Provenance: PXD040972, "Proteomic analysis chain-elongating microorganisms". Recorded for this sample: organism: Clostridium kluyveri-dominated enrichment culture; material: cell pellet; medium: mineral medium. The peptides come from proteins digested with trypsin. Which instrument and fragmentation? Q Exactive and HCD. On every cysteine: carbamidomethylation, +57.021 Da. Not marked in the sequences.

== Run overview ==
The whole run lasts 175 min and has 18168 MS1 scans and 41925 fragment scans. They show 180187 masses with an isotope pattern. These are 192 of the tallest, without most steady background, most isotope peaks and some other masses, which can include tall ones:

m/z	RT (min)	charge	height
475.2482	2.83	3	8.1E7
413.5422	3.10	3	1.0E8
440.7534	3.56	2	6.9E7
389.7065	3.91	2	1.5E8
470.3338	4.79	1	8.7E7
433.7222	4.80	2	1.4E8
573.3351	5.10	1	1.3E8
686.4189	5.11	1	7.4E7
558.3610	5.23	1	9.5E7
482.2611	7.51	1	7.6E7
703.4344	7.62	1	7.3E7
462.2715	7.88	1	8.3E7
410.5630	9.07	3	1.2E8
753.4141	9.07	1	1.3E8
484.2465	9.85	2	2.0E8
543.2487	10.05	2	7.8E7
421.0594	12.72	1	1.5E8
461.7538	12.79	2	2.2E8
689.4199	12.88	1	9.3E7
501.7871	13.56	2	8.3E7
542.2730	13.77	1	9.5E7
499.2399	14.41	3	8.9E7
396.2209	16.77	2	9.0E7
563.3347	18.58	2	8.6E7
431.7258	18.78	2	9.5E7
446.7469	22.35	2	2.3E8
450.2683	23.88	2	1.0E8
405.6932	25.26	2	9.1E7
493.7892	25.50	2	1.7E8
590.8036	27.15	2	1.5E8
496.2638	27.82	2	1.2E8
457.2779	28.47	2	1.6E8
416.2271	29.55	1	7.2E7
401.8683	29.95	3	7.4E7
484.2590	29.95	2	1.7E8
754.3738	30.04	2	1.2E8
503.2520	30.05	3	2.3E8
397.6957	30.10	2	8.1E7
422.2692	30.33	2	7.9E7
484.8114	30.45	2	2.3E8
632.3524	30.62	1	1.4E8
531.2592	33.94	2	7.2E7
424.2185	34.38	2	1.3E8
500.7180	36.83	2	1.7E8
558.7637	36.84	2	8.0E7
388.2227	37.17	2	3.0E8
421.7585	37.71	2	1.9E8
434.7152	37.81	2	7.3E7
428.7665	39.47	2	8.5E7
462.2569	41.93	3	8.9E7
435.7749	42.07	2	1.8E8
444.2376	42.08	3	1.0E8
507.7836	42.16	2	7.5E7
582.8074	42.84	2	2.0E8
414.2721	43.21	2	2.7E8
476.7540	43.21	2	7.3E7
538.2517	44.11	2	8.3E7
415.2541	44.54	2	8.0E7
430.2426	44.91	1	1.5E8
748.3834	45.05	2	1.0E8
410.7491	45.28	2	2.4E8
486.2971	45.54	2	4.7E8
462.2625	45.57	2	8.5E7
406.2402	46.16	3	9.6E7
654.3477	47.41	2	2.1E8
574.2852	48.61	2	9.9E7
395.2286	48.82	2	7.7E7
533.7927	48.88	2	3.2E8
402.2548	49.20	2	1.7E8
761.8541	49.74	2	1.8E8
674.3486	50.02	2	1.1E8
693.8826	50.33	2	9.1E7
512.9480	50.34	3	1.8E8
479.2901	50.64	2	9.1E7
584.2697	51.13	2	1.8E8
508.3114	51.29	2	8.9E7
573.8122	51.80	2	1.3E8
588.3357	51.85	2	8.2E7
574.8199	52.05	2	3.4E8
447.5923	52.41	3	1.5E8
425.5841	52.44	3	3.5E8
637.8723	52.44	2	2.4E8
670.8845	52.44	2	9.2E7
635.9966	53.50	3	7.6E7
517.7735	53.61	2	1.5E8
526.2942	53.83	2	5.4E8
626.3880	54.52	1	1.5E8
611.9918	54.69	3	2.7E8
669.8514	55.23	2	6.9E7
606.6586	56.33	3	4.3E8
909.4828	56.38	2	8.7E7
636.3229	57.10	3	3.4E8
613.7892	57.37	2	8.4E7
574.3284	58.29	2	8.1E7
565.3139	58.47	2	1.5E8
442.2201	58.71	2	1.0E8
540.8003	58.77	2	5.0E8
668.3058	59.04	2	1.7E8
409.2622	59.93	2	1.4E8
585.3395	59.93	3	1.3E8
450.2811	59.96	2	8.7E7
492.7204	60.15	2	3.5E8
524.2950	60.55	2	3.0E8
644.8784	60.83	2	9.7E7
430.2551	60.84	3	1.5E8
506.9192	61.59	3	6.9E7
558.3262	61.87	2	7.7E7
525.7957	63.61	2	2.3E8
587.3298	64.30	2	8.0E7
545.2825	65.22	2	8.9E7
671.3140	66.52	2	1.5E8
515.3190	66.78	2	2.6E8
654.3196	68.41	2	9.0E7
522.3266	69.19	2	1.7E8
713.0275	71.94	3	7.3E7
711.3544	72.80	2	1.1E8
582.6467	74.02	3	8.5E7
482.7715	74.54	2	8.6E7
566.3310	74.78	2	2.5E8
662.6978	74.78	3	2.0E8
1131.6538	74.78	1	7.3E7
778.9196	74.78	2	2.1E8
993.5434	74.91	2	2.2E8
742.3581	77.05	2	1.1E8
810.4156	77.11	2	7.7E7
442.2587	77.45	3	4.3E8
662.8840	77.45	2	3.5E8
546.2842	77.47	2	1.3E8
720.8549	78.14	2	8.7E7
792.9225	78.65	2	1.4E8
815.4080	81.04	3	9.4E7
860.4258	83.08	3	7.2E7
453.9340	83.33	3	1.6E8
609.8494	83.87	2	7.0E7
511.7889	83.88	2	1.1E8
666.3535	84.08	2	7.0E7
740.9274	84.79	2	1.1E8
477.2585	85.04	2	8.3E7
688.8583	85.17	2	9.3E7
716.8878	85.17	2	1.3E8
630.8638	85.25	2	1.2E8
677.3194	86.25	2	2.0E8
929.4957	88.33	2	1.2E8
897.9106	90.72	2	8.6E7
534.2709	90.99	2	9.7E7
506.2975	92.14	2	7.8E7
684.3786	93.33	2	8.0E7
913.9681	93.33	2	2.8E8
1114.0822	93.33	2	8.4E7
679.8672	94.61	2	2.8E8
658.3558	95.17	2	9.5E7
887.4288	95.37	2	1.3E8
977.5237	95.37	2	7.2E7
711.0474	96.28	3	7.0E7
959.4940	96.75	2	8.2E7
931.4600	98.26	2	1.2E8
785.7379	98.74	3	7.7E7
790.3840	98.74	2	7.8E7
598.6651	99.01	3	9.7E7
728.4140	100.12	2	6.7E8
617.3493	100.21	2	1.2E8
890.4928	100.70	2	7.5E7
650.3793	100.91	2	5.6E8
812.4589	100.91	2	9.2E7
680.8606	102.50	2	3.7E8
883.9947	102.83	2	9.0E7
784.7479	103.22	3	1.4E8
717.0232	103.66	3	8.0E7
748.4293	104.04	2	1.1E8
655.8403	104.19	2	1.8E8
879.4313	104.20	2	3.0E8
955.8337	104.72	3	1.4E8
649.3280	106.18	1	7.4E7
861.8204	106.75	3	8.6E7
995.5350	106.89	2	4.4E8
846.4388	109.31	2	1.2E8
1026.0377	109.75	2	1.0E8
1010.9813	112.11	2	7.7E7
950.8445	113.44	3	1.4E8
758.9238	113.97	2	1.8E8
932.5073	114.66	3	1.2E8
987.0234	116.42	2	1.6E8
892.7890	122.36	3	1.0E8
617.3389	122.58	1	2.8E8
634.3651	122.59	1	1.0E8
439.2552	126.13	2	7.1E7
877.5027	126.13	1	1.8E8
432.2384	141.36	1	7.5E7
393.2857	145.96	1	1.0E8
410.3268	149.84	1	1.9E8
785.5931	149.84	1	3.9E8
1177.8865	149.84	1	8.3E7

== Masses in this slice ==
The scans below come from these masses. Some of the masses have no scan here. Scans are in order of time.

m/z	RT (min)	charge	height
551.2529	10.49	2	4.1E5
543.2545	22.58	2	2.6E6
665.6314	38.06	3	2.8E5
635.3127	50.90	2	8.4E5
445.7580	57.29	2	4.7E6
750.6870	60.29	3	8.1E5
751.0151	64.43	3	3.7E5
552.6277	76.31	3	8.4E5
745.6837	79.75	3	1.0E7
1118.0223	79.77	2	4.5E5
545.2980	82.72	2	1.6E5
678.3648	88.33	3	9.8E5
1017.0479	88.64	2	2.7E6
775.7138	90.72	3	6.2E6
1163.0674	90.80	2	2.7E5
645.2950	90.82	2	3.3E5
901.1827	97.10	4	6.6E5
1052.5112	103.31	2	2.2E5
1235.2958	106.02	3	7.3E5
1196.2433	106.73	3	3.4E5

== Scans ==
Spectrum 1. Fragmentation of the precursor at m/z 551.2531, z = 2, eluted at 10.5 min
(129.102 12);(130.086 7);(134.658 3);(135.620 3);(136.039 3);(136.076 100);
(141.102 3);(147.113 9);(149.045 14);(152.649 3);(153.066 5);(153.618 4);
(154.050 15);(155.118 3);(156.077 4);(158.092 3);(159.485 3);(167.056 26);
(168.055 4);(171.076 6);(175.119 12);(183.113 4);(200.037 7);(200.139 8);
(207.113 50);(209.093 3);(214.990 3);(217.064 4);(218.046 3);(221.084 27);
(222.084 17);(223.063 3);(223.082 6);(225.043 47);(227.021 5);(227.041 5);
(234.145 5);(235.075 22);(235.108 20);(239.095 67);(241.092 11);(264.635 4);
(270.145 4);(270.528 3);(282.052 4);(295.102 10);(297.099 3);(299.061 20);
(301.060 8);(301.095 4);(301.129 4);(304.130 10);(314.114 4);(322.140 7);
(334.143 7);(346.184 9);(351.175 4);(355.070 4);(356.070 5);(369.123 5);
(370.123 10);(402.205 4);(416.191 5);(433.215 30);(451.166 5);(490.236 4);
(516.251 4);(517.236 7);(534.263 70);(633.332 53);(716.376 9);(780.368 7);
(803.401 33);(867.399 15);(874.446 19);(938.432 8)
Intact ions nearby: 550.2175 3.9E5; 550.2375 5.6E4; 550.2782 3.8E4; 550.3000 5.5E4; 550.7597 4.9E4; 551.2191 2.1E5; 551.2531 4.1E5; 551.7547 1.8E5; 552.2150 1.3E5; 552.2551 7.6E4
Peak identities:
y1	175.119
y3	346.184
y4	433.215
y5	534.263
y6	633.332
y7	780.368
y8	867.399
y9	938.432
b2	235.108
b3	322.140
y1-NH3	158.092
y4-NH3	416.191
y5-H2O	516.251
y5-NH3	517.236
y8-CH4SO	803.401
b3-H2O	304.130
b4-H2O	451.166
a2	207.113
internal SM(+15.99)-H2O	217.064
internal SM(+15.99)	235.075
internal SM(+15.99)V	334.143
immonium Y	136.076
Candidate sequences: {"YASM(+15.99)VTSGNR": "99%"}

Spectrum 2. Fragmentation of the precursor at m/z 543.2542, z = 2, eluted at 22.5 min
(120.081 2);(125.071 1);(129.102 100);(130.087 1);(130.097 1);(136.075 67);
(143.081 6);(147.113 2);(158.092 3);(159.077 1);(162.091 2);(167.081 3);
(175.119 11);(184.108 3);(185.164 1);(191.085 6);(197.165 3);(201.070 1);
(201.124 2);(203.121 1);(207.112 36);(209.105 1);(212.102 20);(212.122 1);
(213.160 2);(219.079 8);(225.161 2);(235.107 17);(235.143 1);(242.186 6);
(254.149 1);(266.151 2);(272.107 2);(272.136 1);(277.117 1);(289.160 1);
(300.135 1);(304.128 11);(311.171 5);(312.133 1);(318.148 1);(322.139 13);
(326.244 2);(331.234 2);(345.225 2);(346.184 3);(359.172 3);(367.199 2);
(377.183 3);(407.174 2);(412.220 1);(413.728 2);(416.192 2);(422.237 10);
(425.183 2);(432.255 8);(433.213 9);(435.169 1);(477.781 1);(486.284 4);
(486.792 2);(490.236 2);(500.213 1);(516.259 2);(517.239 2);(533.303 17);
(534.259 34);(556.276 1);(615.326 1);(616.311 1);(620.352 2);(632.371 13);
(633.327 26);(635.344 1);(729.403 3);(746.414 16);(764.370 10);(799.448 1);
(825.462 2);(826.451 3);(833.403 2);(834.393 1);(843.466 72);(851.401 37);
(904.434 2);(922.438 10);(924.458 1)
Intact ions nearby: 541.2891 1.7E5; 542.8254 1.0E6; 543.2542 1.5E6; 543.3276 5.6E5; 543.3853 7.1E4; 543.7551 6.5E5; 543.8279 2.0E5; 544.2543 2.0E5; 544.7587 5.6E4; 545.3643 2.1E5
Against scan 1, this peptide measures about 16.00 Da lighter. Shared peaks include scan 1's b2, b3, y1, y3, y4, y5 and y6. Moved by the same mass: that scan's y7 to 764.370, y8 to 851.401, y9 to 922.438.
Peak identities:
y1	175.119
y2	289.160
y3	346.184
y4	433.213
y5	534.259
y6	633.327
y7	764.370
y8	851.401
y9	922.438
b2	235.107
b3	322.139
y1-NH3	158.092
y2-NH3	272.136
y4-NH3	416.192
y5-NH3	517.239
y6-H2O	615.326
y6-NH3	616.311
y9-H2O	904.434
b3-H2O	304.128
b4-H2O	435.169
a2	207.112
internal AS	159.077
internal SM-CO	191.085
internal SM-H2O	201.070
internal VT	201.124
internal SM	219.079
internal SMV-H2O	300.135
internal SMV	318.148
immonium Y	136.075
Candidate sequences: {"YASMVTSGNR": "99%"}

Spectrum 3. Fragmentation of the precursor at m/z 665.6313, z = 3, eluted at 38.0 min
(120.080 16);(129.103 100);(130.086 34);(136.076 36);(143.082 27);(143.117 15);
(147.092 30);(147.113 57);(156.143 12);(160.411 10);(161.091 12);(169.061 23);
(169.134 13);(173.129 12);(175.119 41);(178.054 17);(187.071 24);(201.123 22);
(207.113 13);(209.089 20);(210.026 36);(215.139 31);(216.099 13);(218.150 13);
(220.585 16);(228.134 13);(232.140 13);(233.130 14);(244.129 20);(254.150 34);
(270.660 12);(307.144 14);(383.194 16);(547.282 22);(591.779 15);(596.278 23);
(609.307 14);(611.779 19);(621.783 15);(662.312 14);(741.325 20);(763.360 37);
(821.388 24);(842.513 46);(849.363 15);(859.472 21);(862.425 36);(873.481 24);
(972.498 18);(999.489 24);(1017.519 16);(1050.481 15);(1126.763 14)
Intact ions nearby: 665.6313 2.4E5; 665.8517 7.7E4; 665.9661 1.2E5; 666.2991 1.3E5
Peak identities:
y1	147.113
y2	218.150
y5	547.282
y6	662.312
y7	763.360
y8	862.425
y9	999.489
b2	187.071
y1-H2O	129.103
y1-NH3	130.086
y2-NH3	201.123
y11-NH3++	621.783
b2-H2O	169.061
b4-H2O	383.194
Candidate sequences: {"EGITSTM(+15.99)EMHVTDNNTAK": "50%", "EGITSTMEM(+15.99)HVTDNNTAK": "40%"}

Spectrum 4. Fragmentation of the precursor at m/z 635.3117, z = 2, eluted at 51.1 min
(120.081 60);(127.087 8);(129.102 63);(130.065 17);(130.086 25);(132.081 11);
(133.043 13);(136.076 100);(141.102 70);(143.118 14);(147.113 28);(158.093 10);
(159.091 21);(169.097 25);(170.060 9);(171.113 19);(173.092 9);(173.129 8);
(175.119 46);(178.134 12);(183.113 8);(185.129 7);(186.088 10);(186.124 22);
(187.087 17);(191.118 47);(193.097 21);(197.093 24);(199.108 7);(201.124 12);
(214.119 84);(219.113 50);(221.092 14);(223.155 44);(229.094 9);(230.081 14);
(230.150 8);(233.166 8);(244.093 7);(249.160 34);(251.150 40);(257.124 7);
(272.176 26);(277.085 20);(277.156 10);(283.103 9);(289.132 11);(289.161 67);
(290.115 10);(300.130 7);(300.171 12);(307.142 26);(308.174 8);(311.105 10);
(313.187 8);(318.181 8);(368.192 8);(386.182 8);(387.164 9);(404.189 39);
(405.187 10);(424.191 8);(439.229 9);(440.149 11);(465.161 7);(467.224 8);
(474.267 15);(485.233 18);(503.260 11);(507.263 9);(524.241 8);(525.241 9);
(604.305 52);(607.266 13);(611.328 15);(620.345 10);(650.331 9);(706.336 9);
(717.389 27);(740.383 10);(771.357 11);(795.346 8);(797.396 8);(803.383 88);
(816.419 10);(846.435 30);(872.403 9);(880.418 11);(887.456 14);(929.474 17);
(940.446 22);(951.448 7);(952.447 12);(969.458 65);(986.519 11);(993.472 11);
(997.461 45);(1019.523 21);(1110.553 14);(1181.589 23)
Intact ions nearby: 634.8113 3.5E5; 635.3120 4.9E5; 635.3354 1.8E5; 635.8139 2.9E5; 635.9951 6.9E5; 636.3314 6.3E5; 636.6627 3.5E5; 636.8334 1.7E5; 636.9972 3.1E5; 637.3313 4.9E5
Peak identities:
y1	175.119
y3	289.161
y4	404.189
y5	503.260
y6	604.305
y7	717.389
y8	846.435
y9	993.472
b2	277.156
b3	424.191
y1-NH3	158.093
y4-H2O	386.182
y4-NH3	387.164
y9-CH4SO	929.474
a2	249.160
internal YM(+15.99)E	440.149
immonium Y	136.076
Candidate sequences: {"LYM(+15.99)EITVN(+0.98)GGR": "99%"}

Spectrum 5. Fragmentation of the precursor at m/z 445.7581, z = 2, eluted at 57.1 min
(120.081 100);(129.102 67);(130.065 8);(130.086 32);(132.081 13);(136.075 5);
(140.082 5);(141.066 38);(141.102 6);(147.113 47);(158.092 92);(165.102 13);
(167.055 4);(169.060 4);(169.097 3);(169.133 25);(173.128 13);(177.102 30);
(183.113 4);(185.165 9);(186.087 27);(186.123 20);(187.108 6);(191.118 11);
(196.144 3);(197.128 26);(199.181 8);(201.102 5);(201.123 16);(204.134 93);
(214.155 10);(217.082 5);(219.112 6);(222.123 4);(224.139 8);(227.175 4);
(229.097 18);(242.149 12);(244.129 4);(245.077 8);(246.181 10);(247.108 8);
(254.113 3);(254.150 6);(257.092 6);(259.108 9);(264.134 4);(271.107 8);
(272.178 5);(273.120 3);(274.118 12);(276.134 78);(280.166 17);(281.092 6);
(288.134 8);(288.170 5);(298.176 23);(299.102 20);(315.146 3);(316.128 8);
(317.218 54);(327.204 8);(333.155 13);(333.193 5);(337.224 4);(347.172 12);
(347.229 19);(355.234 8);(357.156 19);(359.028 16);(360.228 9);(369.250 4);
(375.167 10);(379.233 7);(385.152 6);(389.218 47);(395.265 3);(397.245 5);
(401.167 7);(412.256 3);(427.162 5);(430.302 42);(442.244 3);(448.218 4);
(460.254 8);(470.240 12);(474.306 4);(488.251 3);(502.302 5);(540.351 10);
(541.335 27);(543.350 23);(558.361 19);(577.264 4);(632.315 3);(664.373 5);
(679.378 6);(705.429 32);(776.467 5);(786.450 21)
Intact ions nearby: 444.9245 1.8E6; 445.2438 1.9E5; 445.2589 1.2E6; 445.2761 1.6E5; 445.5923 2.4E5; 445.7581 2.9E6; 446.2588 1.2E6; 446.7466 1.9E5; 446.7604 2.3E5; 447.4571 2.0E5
Peak identities:
y1	147.113
y2	204.134
y3	317.218
y4	430.302
y5	558.361
y6	705.429
y7	776.467
b2	186.087
b3	333.155
y1-H2O	129.102
y1-NH3	130.086
y2-H2O	186.123
y2-NH3	187.108
y5-NH3	541.335
b2-NH3	169.060
b3-H2O	315.146
b3-NH3	316.128
a2	158.092
internal AFQ	347.172
internal QLI	355.234
internal FQL	389.218
internal QLIG	412.256
internal AFQL	460.254
internal FQLI	502.302
immonium F	120.081
Candidate sequences: {"NAFQLIGK": "99%"}

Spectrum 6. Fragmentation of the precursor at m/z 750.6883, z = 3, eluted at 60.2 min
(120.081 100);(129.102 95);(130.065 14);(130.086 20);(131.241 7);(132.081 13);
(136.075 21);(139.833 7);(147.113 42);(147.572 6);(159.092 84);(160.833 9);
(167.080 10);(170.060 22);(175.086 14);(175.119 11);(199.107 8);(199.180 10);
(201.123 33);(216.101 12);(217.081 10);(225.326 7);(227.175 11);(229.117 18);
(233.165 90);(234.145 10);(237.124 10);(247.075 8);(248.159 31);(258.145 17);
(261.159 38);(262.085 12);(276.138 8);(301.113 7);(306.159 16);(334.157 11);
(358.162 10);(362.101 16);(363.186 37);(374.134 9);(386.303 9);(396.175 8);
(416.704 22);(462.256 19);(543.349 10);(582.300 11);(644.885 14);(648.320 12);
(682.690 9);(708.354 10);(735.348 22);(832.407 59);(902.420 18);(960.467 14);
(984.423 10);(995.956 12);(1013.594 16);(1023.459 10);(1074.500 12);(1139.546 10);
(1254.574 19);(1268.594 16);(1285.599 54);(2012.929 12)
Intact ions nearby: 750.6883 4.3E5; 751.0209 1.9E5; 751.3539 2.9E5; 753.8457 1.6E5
Peak identities:
y1	147.113
y3	363.186
y4	462.256
y6	648.320
y7	735.348
y8	832.407
y8++	416.704
y10	960.467
y12	1074.500
y14	1285.599
y18++	902.420
b2	261.159
y1-H2O	129.102
y1-NH3	130.086
y2-H2O	258.145
y14-NH3	1268.594
a2	233.165
internal EV-CO	201.123
internal SE	217.081
internal EV	229.117
internal NM(+15.99)	262.085
internal M(+15.99)K	276.138
internal FW-CO	306.159
internal FW	334.157
immonium F	120.081
immonium W	159.092
Candidate sequences: {"IFWENM(+15.99)KPNGGGAPSGEVSEK": "98%"}

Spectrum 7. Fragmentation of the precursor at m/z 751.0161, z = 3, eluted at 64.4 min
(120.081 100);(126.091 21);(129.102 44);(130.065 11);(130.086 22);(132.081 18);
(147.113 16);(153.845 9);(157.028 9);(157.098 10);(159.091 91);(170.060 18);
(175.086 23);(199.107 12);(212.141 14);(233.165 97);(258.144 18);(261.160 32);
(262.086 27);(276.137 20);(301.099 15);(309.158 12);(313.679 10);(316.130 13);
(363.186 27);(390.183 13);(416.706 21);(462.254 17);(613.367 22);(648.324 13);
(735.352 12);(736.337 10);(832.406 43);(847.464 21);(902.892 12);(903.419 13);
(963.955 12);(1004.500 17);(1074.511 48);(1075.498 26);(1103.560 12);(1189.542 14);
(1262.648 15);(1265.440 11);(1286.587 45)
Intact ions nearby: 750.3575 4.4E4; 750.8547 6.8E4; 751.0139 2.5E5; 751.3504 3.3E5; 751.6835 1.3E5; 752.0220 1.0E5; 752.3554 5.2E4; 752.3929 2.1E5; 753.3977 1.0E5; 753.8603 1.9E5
Relative to scan 6, the neutral mass is about 0.98 Da heavier. The peaks in common include scan 6's y1, y3, y4, y6, y7, y8, y8++ and y12. Shifted by that mass, divided by the ion's charge: that scan's y14 to 1286.587, y18++ to 902.892.
Peak identities:
y1	147.113
y3	363.186
y4	462.254
y6	648.324
y7	735.352
y8	832.406
y8++	416.706
y12	1074.511
y13	1189.542
y14	1286.587
y18++	902.892
b2	261.160
y1-H2O	129.102
y1-NH3	130.086
y2-H2O	258.144
a2	233.165
internal NM(+15.99)	262.086
internal M(+15.99)K	276.137
internal WE	316.130
internal NM(+15.99)K	390.183
immonium F	120.081
immonium W	159.091
Candidate sequences: {"IFWENM(+15.99)KPN(+0.98)GGGAPSGEVSEK": "95%"}

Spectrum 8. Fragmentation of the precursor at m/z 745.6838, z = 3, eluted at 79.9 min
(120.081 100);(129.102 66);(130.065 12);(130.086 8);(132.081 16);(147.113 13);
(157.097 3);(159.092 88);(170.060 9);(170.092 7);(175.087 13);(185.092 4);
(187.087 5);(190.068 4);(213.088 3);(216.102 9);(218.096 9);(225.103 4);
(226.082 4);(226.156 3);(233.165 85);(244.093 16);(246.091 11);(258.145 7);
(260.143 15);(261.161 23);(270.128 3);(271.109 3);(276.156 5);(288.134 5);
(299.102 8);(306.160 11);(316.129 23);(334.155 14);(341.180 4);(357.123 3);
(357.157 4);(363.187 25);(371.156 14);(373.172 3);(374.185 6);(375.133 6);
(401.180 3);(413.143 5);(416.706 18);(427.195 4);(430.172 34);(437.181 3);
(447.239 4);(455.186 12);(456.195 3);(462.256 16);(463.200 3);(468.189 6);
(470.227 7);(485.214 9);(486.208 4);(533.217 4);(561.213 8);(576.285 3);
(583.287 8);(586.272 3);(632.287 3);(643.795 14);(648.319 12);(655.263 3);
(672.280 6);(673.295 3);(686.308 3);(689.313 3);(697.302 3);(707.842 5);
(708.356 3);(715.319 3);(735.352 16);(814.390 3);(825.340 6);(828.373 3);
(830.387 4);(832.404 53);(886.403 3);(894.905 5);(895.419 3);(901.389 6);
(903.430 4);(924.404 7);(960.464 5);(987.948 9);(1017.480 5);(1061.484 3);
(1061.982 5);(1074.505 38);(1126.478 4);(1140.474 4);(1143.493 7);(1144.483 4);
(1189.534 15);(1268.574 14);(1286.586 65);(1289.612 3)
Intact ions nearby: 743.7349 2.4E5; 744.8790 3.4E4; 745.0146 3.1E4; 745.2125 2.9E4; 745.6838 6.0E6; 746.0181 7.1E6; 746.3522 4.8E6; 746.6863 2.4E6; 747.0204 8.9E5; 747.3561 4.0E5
Against scan 7, the neutral mass is about 16.00 Da lighter. Recurring here: that scan's y4, y6, y7, y8, y8++, y12, y13 and y14. Shifted by that mass, divided by the ion's charge: scan 7's y18++ to 894.905.
Peak identities:
y1	147.113
y2	276.156
y3	363.187
y4	462.256
y6	648.319
y7	735.352
y8	832.404
y8++	416.706
y10	960.464
y11	1017.480
y12	1074.505
y13	1189.534
y14	1286.586
y14++	643.795
y15++	707.842
y17++	830.387
y18++	894.905
y19++	987.948
y20++	1061.484
b2	261.161
b3	447.239
b4	576.285
y1-H2O	129.102
y1-NH3	130.086
y2-H2O	258.145
y8-H2O	814.390
y14-H2O	1268.574
b5-NH3	673.295
a2	233.165
internal PS-CO	157.097
internal PS	185.092
internal PN(+0.98)	213.088
internal NM-CO	218.096
internal EN-H2O	226.082
internal KP	226.156
internal EN	244.093
internal NM	246.091
internal MK	260.143
internal WE-CO	288.134
internal FW-CO	306.160
internal WE	316.129
internal FW	334.155
internal KPN(+0.98)	341.180
internal ENM-H2O	357.123
internal PSGE	371.156
internal SGEV	373.172
internal NMK	374.185
internal ENM	375.133
internal WEN	430.172
internal PN(+0.98)GGGA	455.186
internal FWE	463.200
internal PSGEV	470.227
internal WENM	561.213
immonium F	120.081
immonium W	159.092
y20++ isotope	1061.982
Candidate sequences: {"IFWENMKPN(+0.98)GGGAPSGEVSEK": "99%"}

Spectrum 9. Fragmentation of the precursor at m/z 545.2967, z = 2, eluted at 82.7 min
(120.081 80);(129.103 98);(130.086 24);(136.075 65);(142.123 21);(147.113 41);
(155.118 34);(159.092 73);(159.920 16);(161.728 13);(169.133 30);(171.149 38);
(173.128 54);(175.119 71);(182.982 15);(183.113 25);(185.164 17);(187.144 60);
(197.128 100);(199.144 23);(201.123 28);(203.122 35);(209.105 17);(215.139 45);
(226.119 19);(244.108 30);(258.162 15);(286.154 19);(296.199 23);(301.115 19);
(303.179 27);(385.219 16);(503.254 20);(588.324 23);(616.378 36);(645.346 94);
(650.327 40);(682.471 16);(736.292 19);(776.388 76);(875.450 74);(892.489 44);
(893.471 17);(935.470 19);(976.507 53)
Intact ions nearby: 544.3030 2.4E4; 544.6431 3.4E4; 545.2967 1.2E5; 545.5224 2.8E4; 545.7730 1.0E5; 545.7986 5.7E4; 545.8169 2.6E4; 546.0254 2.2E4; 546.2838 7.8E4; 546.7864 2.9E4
Peak identities:
y1	175.119
y2	303.179
y4	588.324
y5	645.346
y6	776.388
y7	875.450
y8	976.507
b2	215.139
y2-NH3	286.154
y3-NH3	385.219
b2-H2O	197.128
b3-H2O	296.199
a2	187.144
internal TV-CO	173.128
internal TV-H2O	183.113
internal TV	201.123
internal GW	244.108
immonium W	159.092
Candidate sequences: {"ITVMGWVQR": "99%"}

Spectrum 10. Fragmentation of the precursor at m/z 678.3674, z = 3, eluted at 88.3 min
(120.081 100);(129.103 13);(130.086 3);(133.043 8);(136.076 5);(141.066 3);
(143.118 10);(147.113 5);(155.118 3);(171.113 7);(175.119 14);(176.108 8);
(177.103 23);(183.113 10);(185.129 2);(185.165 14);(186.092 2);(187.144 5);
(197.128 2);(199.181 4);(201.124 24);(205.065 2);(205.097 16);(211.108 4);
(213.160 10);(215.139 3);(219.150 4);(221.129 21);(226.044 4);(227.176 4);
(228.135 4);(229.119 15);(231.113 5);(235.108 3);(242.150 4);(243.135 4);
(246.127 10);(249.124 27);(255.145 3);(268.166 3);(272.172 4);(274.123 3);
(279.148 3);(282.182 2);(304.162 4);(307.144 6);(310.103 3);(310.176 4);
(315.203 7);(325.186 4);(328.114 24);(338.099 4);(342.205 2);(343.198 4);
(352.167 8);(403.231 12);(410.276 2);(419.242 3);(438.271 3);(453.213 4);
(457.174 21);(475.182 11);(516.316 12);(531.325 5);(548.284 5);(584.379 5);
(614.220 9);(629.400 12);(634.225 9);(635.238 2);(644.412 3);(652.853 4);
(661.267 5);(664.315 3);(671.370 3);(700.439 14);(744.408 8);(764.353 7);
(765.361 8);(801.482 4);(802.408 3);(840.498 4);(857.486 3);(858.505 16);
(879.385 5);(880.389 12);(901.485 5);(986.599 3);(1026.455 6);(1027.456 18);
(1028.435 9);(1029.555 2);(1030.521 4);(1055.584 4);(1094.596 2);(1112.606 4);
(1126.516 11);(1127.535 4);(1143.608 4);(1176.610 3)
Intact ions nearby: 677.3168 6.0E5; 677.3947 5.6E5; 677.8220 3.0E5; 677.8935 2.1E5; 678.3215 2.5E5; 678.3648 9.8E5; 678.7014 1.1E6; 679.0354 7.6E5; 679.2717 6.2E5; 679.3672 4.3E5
Peak identities:
y1	175.119
y2	304.162
y3	403.231
y4	516.316
y5	629.400
y5++	315.203
y6	700.439
y7	801.482
y8	858.505
y12	1176.610
b6	584.379
b7	744.408
b8	857.486
y6-NH3++	342.205
y8-H2O	840.498
y11-CH4SO	1055.584
y12-CH4SO	1112.606
b3-NH3	282.182
immonium C(cam)	133.043
Candidate sequences: {"KGLATLCIGGGM(+15.99)GTALIVER": "99%"}

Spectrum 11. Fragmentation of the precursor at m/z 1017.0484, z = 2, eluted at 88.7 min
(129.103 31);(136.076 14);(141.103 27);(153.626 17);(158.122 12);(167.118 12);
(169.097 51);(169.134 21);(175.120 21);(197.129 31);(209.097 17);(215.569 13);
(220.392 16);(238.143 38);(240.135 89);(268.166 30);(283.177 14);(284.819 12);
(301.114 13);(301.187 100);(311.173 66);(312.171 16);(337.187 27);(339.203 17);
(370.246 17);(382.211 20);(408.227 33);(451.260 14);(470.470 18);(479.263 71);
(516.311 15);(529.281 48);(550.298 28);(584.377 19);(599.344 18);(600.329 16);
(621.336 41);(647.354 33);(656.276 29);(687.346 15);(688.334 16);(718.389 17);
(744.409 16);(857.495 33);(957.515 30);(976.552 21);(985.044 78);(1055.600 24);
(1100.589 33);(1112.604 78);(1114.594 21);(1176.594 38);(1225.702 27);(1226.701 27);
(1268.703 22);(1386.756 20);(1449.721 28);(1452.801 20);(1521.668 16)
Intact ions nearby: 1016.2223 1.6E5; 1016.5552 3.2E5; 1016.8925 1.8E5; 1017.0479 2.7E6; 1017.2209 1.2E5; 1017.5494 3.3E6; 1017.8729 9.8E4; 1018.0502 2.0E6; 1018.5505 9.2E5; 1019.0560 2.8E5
Same neutral mass as scan 10, in a different charge state and at about the same time. Shared peaks include scan 10's b6, b7, b8, y1 and y4.
Peak identities:
y1	175.120
y4	516.311
y14	1449.721
b4	370.246
b6	584.377
b7	744.409
b8	857.495
y12-CH4SO	1112.604
b2-NH3	169.097
p-CH4SO++	985.044
Candidate sequences: {"KGLATLCIGGGM(+15.99)GTALIVER": "90%"}

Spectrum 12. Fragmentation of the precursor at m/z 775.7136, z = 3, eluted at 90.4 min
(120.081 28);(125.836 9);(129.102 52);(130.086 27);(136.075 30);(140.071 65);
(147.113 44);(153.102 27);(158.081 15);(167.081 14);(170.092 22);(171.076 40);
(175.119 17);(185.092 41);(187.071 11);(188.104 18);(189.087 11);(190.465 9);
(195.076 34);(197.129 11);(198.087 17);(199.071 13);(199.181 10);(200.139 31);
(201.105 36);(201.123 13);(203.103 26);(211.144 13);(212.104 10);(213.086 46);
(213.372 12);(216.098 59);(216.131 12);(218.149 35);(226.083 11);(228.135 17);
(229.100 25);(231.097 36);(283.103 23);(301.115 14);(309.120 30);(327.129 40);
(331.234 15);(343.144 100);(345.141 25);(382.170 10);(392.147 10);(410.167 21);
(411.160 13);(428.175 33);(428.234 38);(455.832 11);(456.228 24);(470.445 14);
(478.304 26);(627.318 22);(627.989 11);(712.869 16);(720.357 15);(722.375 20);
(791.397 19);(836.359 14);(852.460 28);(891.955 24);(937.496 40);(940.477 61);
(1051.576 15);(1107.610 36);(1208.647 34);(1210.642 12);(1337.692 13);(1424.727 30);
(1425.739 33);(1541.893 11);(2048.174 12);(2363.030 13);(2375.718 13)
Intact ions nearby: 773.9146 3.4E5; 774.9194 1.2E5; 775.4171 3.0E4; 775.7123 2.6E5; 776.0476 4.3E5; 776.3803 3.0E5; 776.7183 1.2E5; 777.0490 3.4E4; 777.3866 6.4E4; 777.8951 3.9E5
Peak identities:
y1	147.113
y2	218.149
y3	331.234
y4	478.304
y6	722.375
y8	937.496
y10	1107.610
y11	1208.647
y12	1337.692
y13	1424.727
y13++	712.869
y16++	891.955
y17++	940.477
b2	231.097
b3	345.141
y1-H2O	129.102
y1-NH3	130.086
y2-H2O	200.139
y2-NH3	201.123
b2-H2O	213.086
b3-H2O	327.129
b4-H2O	428.175
a2	203.103
internal PMN	343.144
internal EDF	392.147
internal PMNI	456.228
immonium F	120.081
y13 isotope	1425.739
Candidate sequences: {"ETNTPMNISETGISKEDFLAK": "99%"}

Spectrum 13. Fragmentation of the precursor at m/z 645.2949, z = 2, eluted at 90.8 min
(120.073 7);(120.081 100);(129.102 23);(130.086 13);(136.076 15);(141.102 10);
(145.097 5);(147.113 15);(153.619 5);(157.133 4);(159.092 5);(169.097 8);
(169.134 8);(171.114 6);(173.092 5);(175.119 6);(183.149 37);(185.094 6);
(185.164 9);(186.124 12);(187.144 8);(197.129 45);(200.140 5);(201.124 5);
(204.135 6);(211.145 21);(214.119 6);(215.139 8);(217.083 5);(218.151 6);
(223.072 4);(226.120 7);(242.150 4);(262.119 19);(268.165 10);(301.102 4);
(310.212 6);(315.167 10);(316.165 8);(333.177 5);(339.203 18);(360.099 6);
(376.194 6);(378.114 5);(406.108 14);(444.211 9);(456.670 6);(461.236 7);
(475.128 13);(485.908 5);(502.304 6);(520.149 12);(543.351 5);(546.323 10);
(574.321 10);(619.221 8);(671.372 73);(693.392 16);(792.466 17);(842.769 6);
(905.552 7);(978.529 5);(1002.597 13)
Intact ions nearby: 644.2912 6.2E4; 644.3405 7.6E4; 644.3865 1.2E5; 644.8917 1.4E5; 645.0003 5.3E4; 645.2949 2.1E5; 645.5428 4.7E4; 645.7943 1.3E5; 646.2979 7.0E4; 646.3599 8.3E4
Peak identities: no assignments
Candidate sequences: none found

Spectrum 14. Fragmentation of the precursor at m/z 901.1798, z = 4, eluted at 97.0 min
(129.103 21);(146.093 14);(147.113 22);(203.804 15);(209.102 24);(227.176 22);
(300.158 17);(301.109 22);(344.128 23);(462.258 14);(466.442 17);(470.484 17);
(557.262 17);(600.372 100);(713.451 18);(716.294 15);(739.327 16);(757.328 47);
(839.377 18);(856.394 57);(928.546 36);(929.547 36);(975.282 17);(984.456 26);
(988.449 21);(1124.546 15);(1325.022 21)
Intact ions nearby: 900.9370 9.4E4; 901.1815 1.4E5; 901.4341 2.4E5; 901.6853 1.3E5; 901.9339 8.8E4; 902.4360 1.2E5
Peak identities:
y1	147.113
y6	600.372
y7	713.451
y10	928.546
b2	209.102
b8	757.328
b9	856.394
b10	984.456
y1-H2O	129.103
internal EAV	300.158
y10 isotope	929.547
Candidate sequences: {"HAFEGGSAVQQAEAVM(+15.99)ADEDN(+0.98)EKEIGASIPGSVIK": "30%", "HAFEGGSAVQQAEAVM(+15.99)ADEDNEKEIGASIPGSVIK with an M+1 precursor": "15%", "HAFEGGSAVQQ(+0.98)AEAVM(+15.99)ADEDNEKEIGASIPGSVIK": "10%"}

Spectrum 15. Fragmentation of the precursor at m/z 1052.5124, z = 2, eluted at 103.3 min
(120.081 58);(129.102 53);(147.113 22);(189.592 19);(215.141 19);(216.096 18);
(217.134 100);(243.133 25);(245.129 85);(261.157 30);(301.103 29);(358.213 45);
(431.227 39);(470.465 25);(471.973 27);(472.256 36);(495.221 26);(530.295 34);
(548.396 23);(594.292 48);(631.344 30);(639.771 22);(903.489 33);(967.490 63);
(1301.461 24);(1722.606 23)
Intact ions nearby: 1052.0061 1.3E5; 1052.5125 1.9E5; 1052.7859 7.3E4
Peak identities:
y1	147.113
y3	261.157
y5	495.221
y6	594.292
y9	967.490
y1-H2O	129.102
y5-CH4SO	431.227
y6-CH4SO	530.295
y9-CH4SO	903.489
internal PFL	358.213
internal PFLN	472.256
immonium F	120.081
Candidate sequences: {"IAPFLNYDSDPYIVM(+15.99)SGGK with an M+1 precursor": "90%"}

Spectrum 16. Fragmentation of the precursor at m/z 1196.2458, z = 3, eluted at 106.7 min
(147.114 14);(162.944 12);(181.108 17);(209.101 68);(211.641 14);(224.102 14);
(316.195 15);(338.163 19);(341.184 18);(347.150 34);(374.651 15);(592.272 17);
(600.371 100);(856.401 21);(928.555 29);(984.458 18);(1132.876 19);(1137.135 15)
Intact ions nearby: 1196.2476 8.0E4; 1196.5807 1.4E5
Peak identities:
y1	147.114
y6	600.371
y10	928.555
b2	209.101
b9	856.401
b10	984.458
b12++	592.272
b3-H2O	338.163
a2	181.108
internal PGSV	341.184
Candidate sequences: {"HAFEGGSAVQQAEAVMADEDNEKEIGASIPGSVIK with an M+2 precursor": "55%"}

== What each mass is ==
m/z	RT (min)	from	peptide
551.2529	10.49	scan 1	YASM(+15.99)VTSGNR
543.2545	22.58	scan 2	YASMVTSGNR
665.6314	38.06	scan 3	EGITSTM(+15.99)EMHVTDNNTAK (site uncertain)
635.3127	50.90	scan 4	LYM(+15.99)EITVN(+0.98)GGR
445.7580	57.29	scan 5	NAFQLIGK
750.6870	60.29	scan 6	IFWENM(+15.99)KPNGGGAPSGEVSEK
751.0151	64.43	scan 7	IFWENM(+15.99)KPN(+0.98)GGGAPSGEVSEK
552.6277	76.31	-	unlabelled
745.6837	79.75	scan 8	IFWENMKPN(+0.98)GGGAPSGEVSEK
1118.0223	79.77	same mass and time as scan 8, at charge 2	IFWENMKPN(+0.98)GGGAPSGEVSEK
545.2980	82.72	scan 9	ITVMGWVQR
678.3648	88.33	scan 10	KGLATLCIGGGM(+15.99)GTALIVER
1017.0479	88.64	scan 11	KGLATLCIGGGM(+15.99)GTALIVER
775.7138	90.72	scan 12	ETNTPMNISETGISKEDFLAK
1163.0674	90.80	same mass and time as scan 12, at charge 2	ETNTPMNISETGISKEDFLAK
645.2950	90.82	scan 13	unlabelled
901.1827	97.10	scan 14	HAFEGGSAVQQAEAVM(+15.99)ADEDN(+0.98)EKEIGASIPGSVIK (only a guess)
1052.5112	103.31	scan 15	IAPFLNYDSDPYIVM(+15.99)SGGK with an M+1 precursor
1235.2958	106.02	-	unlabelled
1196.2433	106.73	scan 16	HAFEGGSAVQQAEAVMADEDNEKEIGASIPGSVIK with an M+2 precursor (uncertain)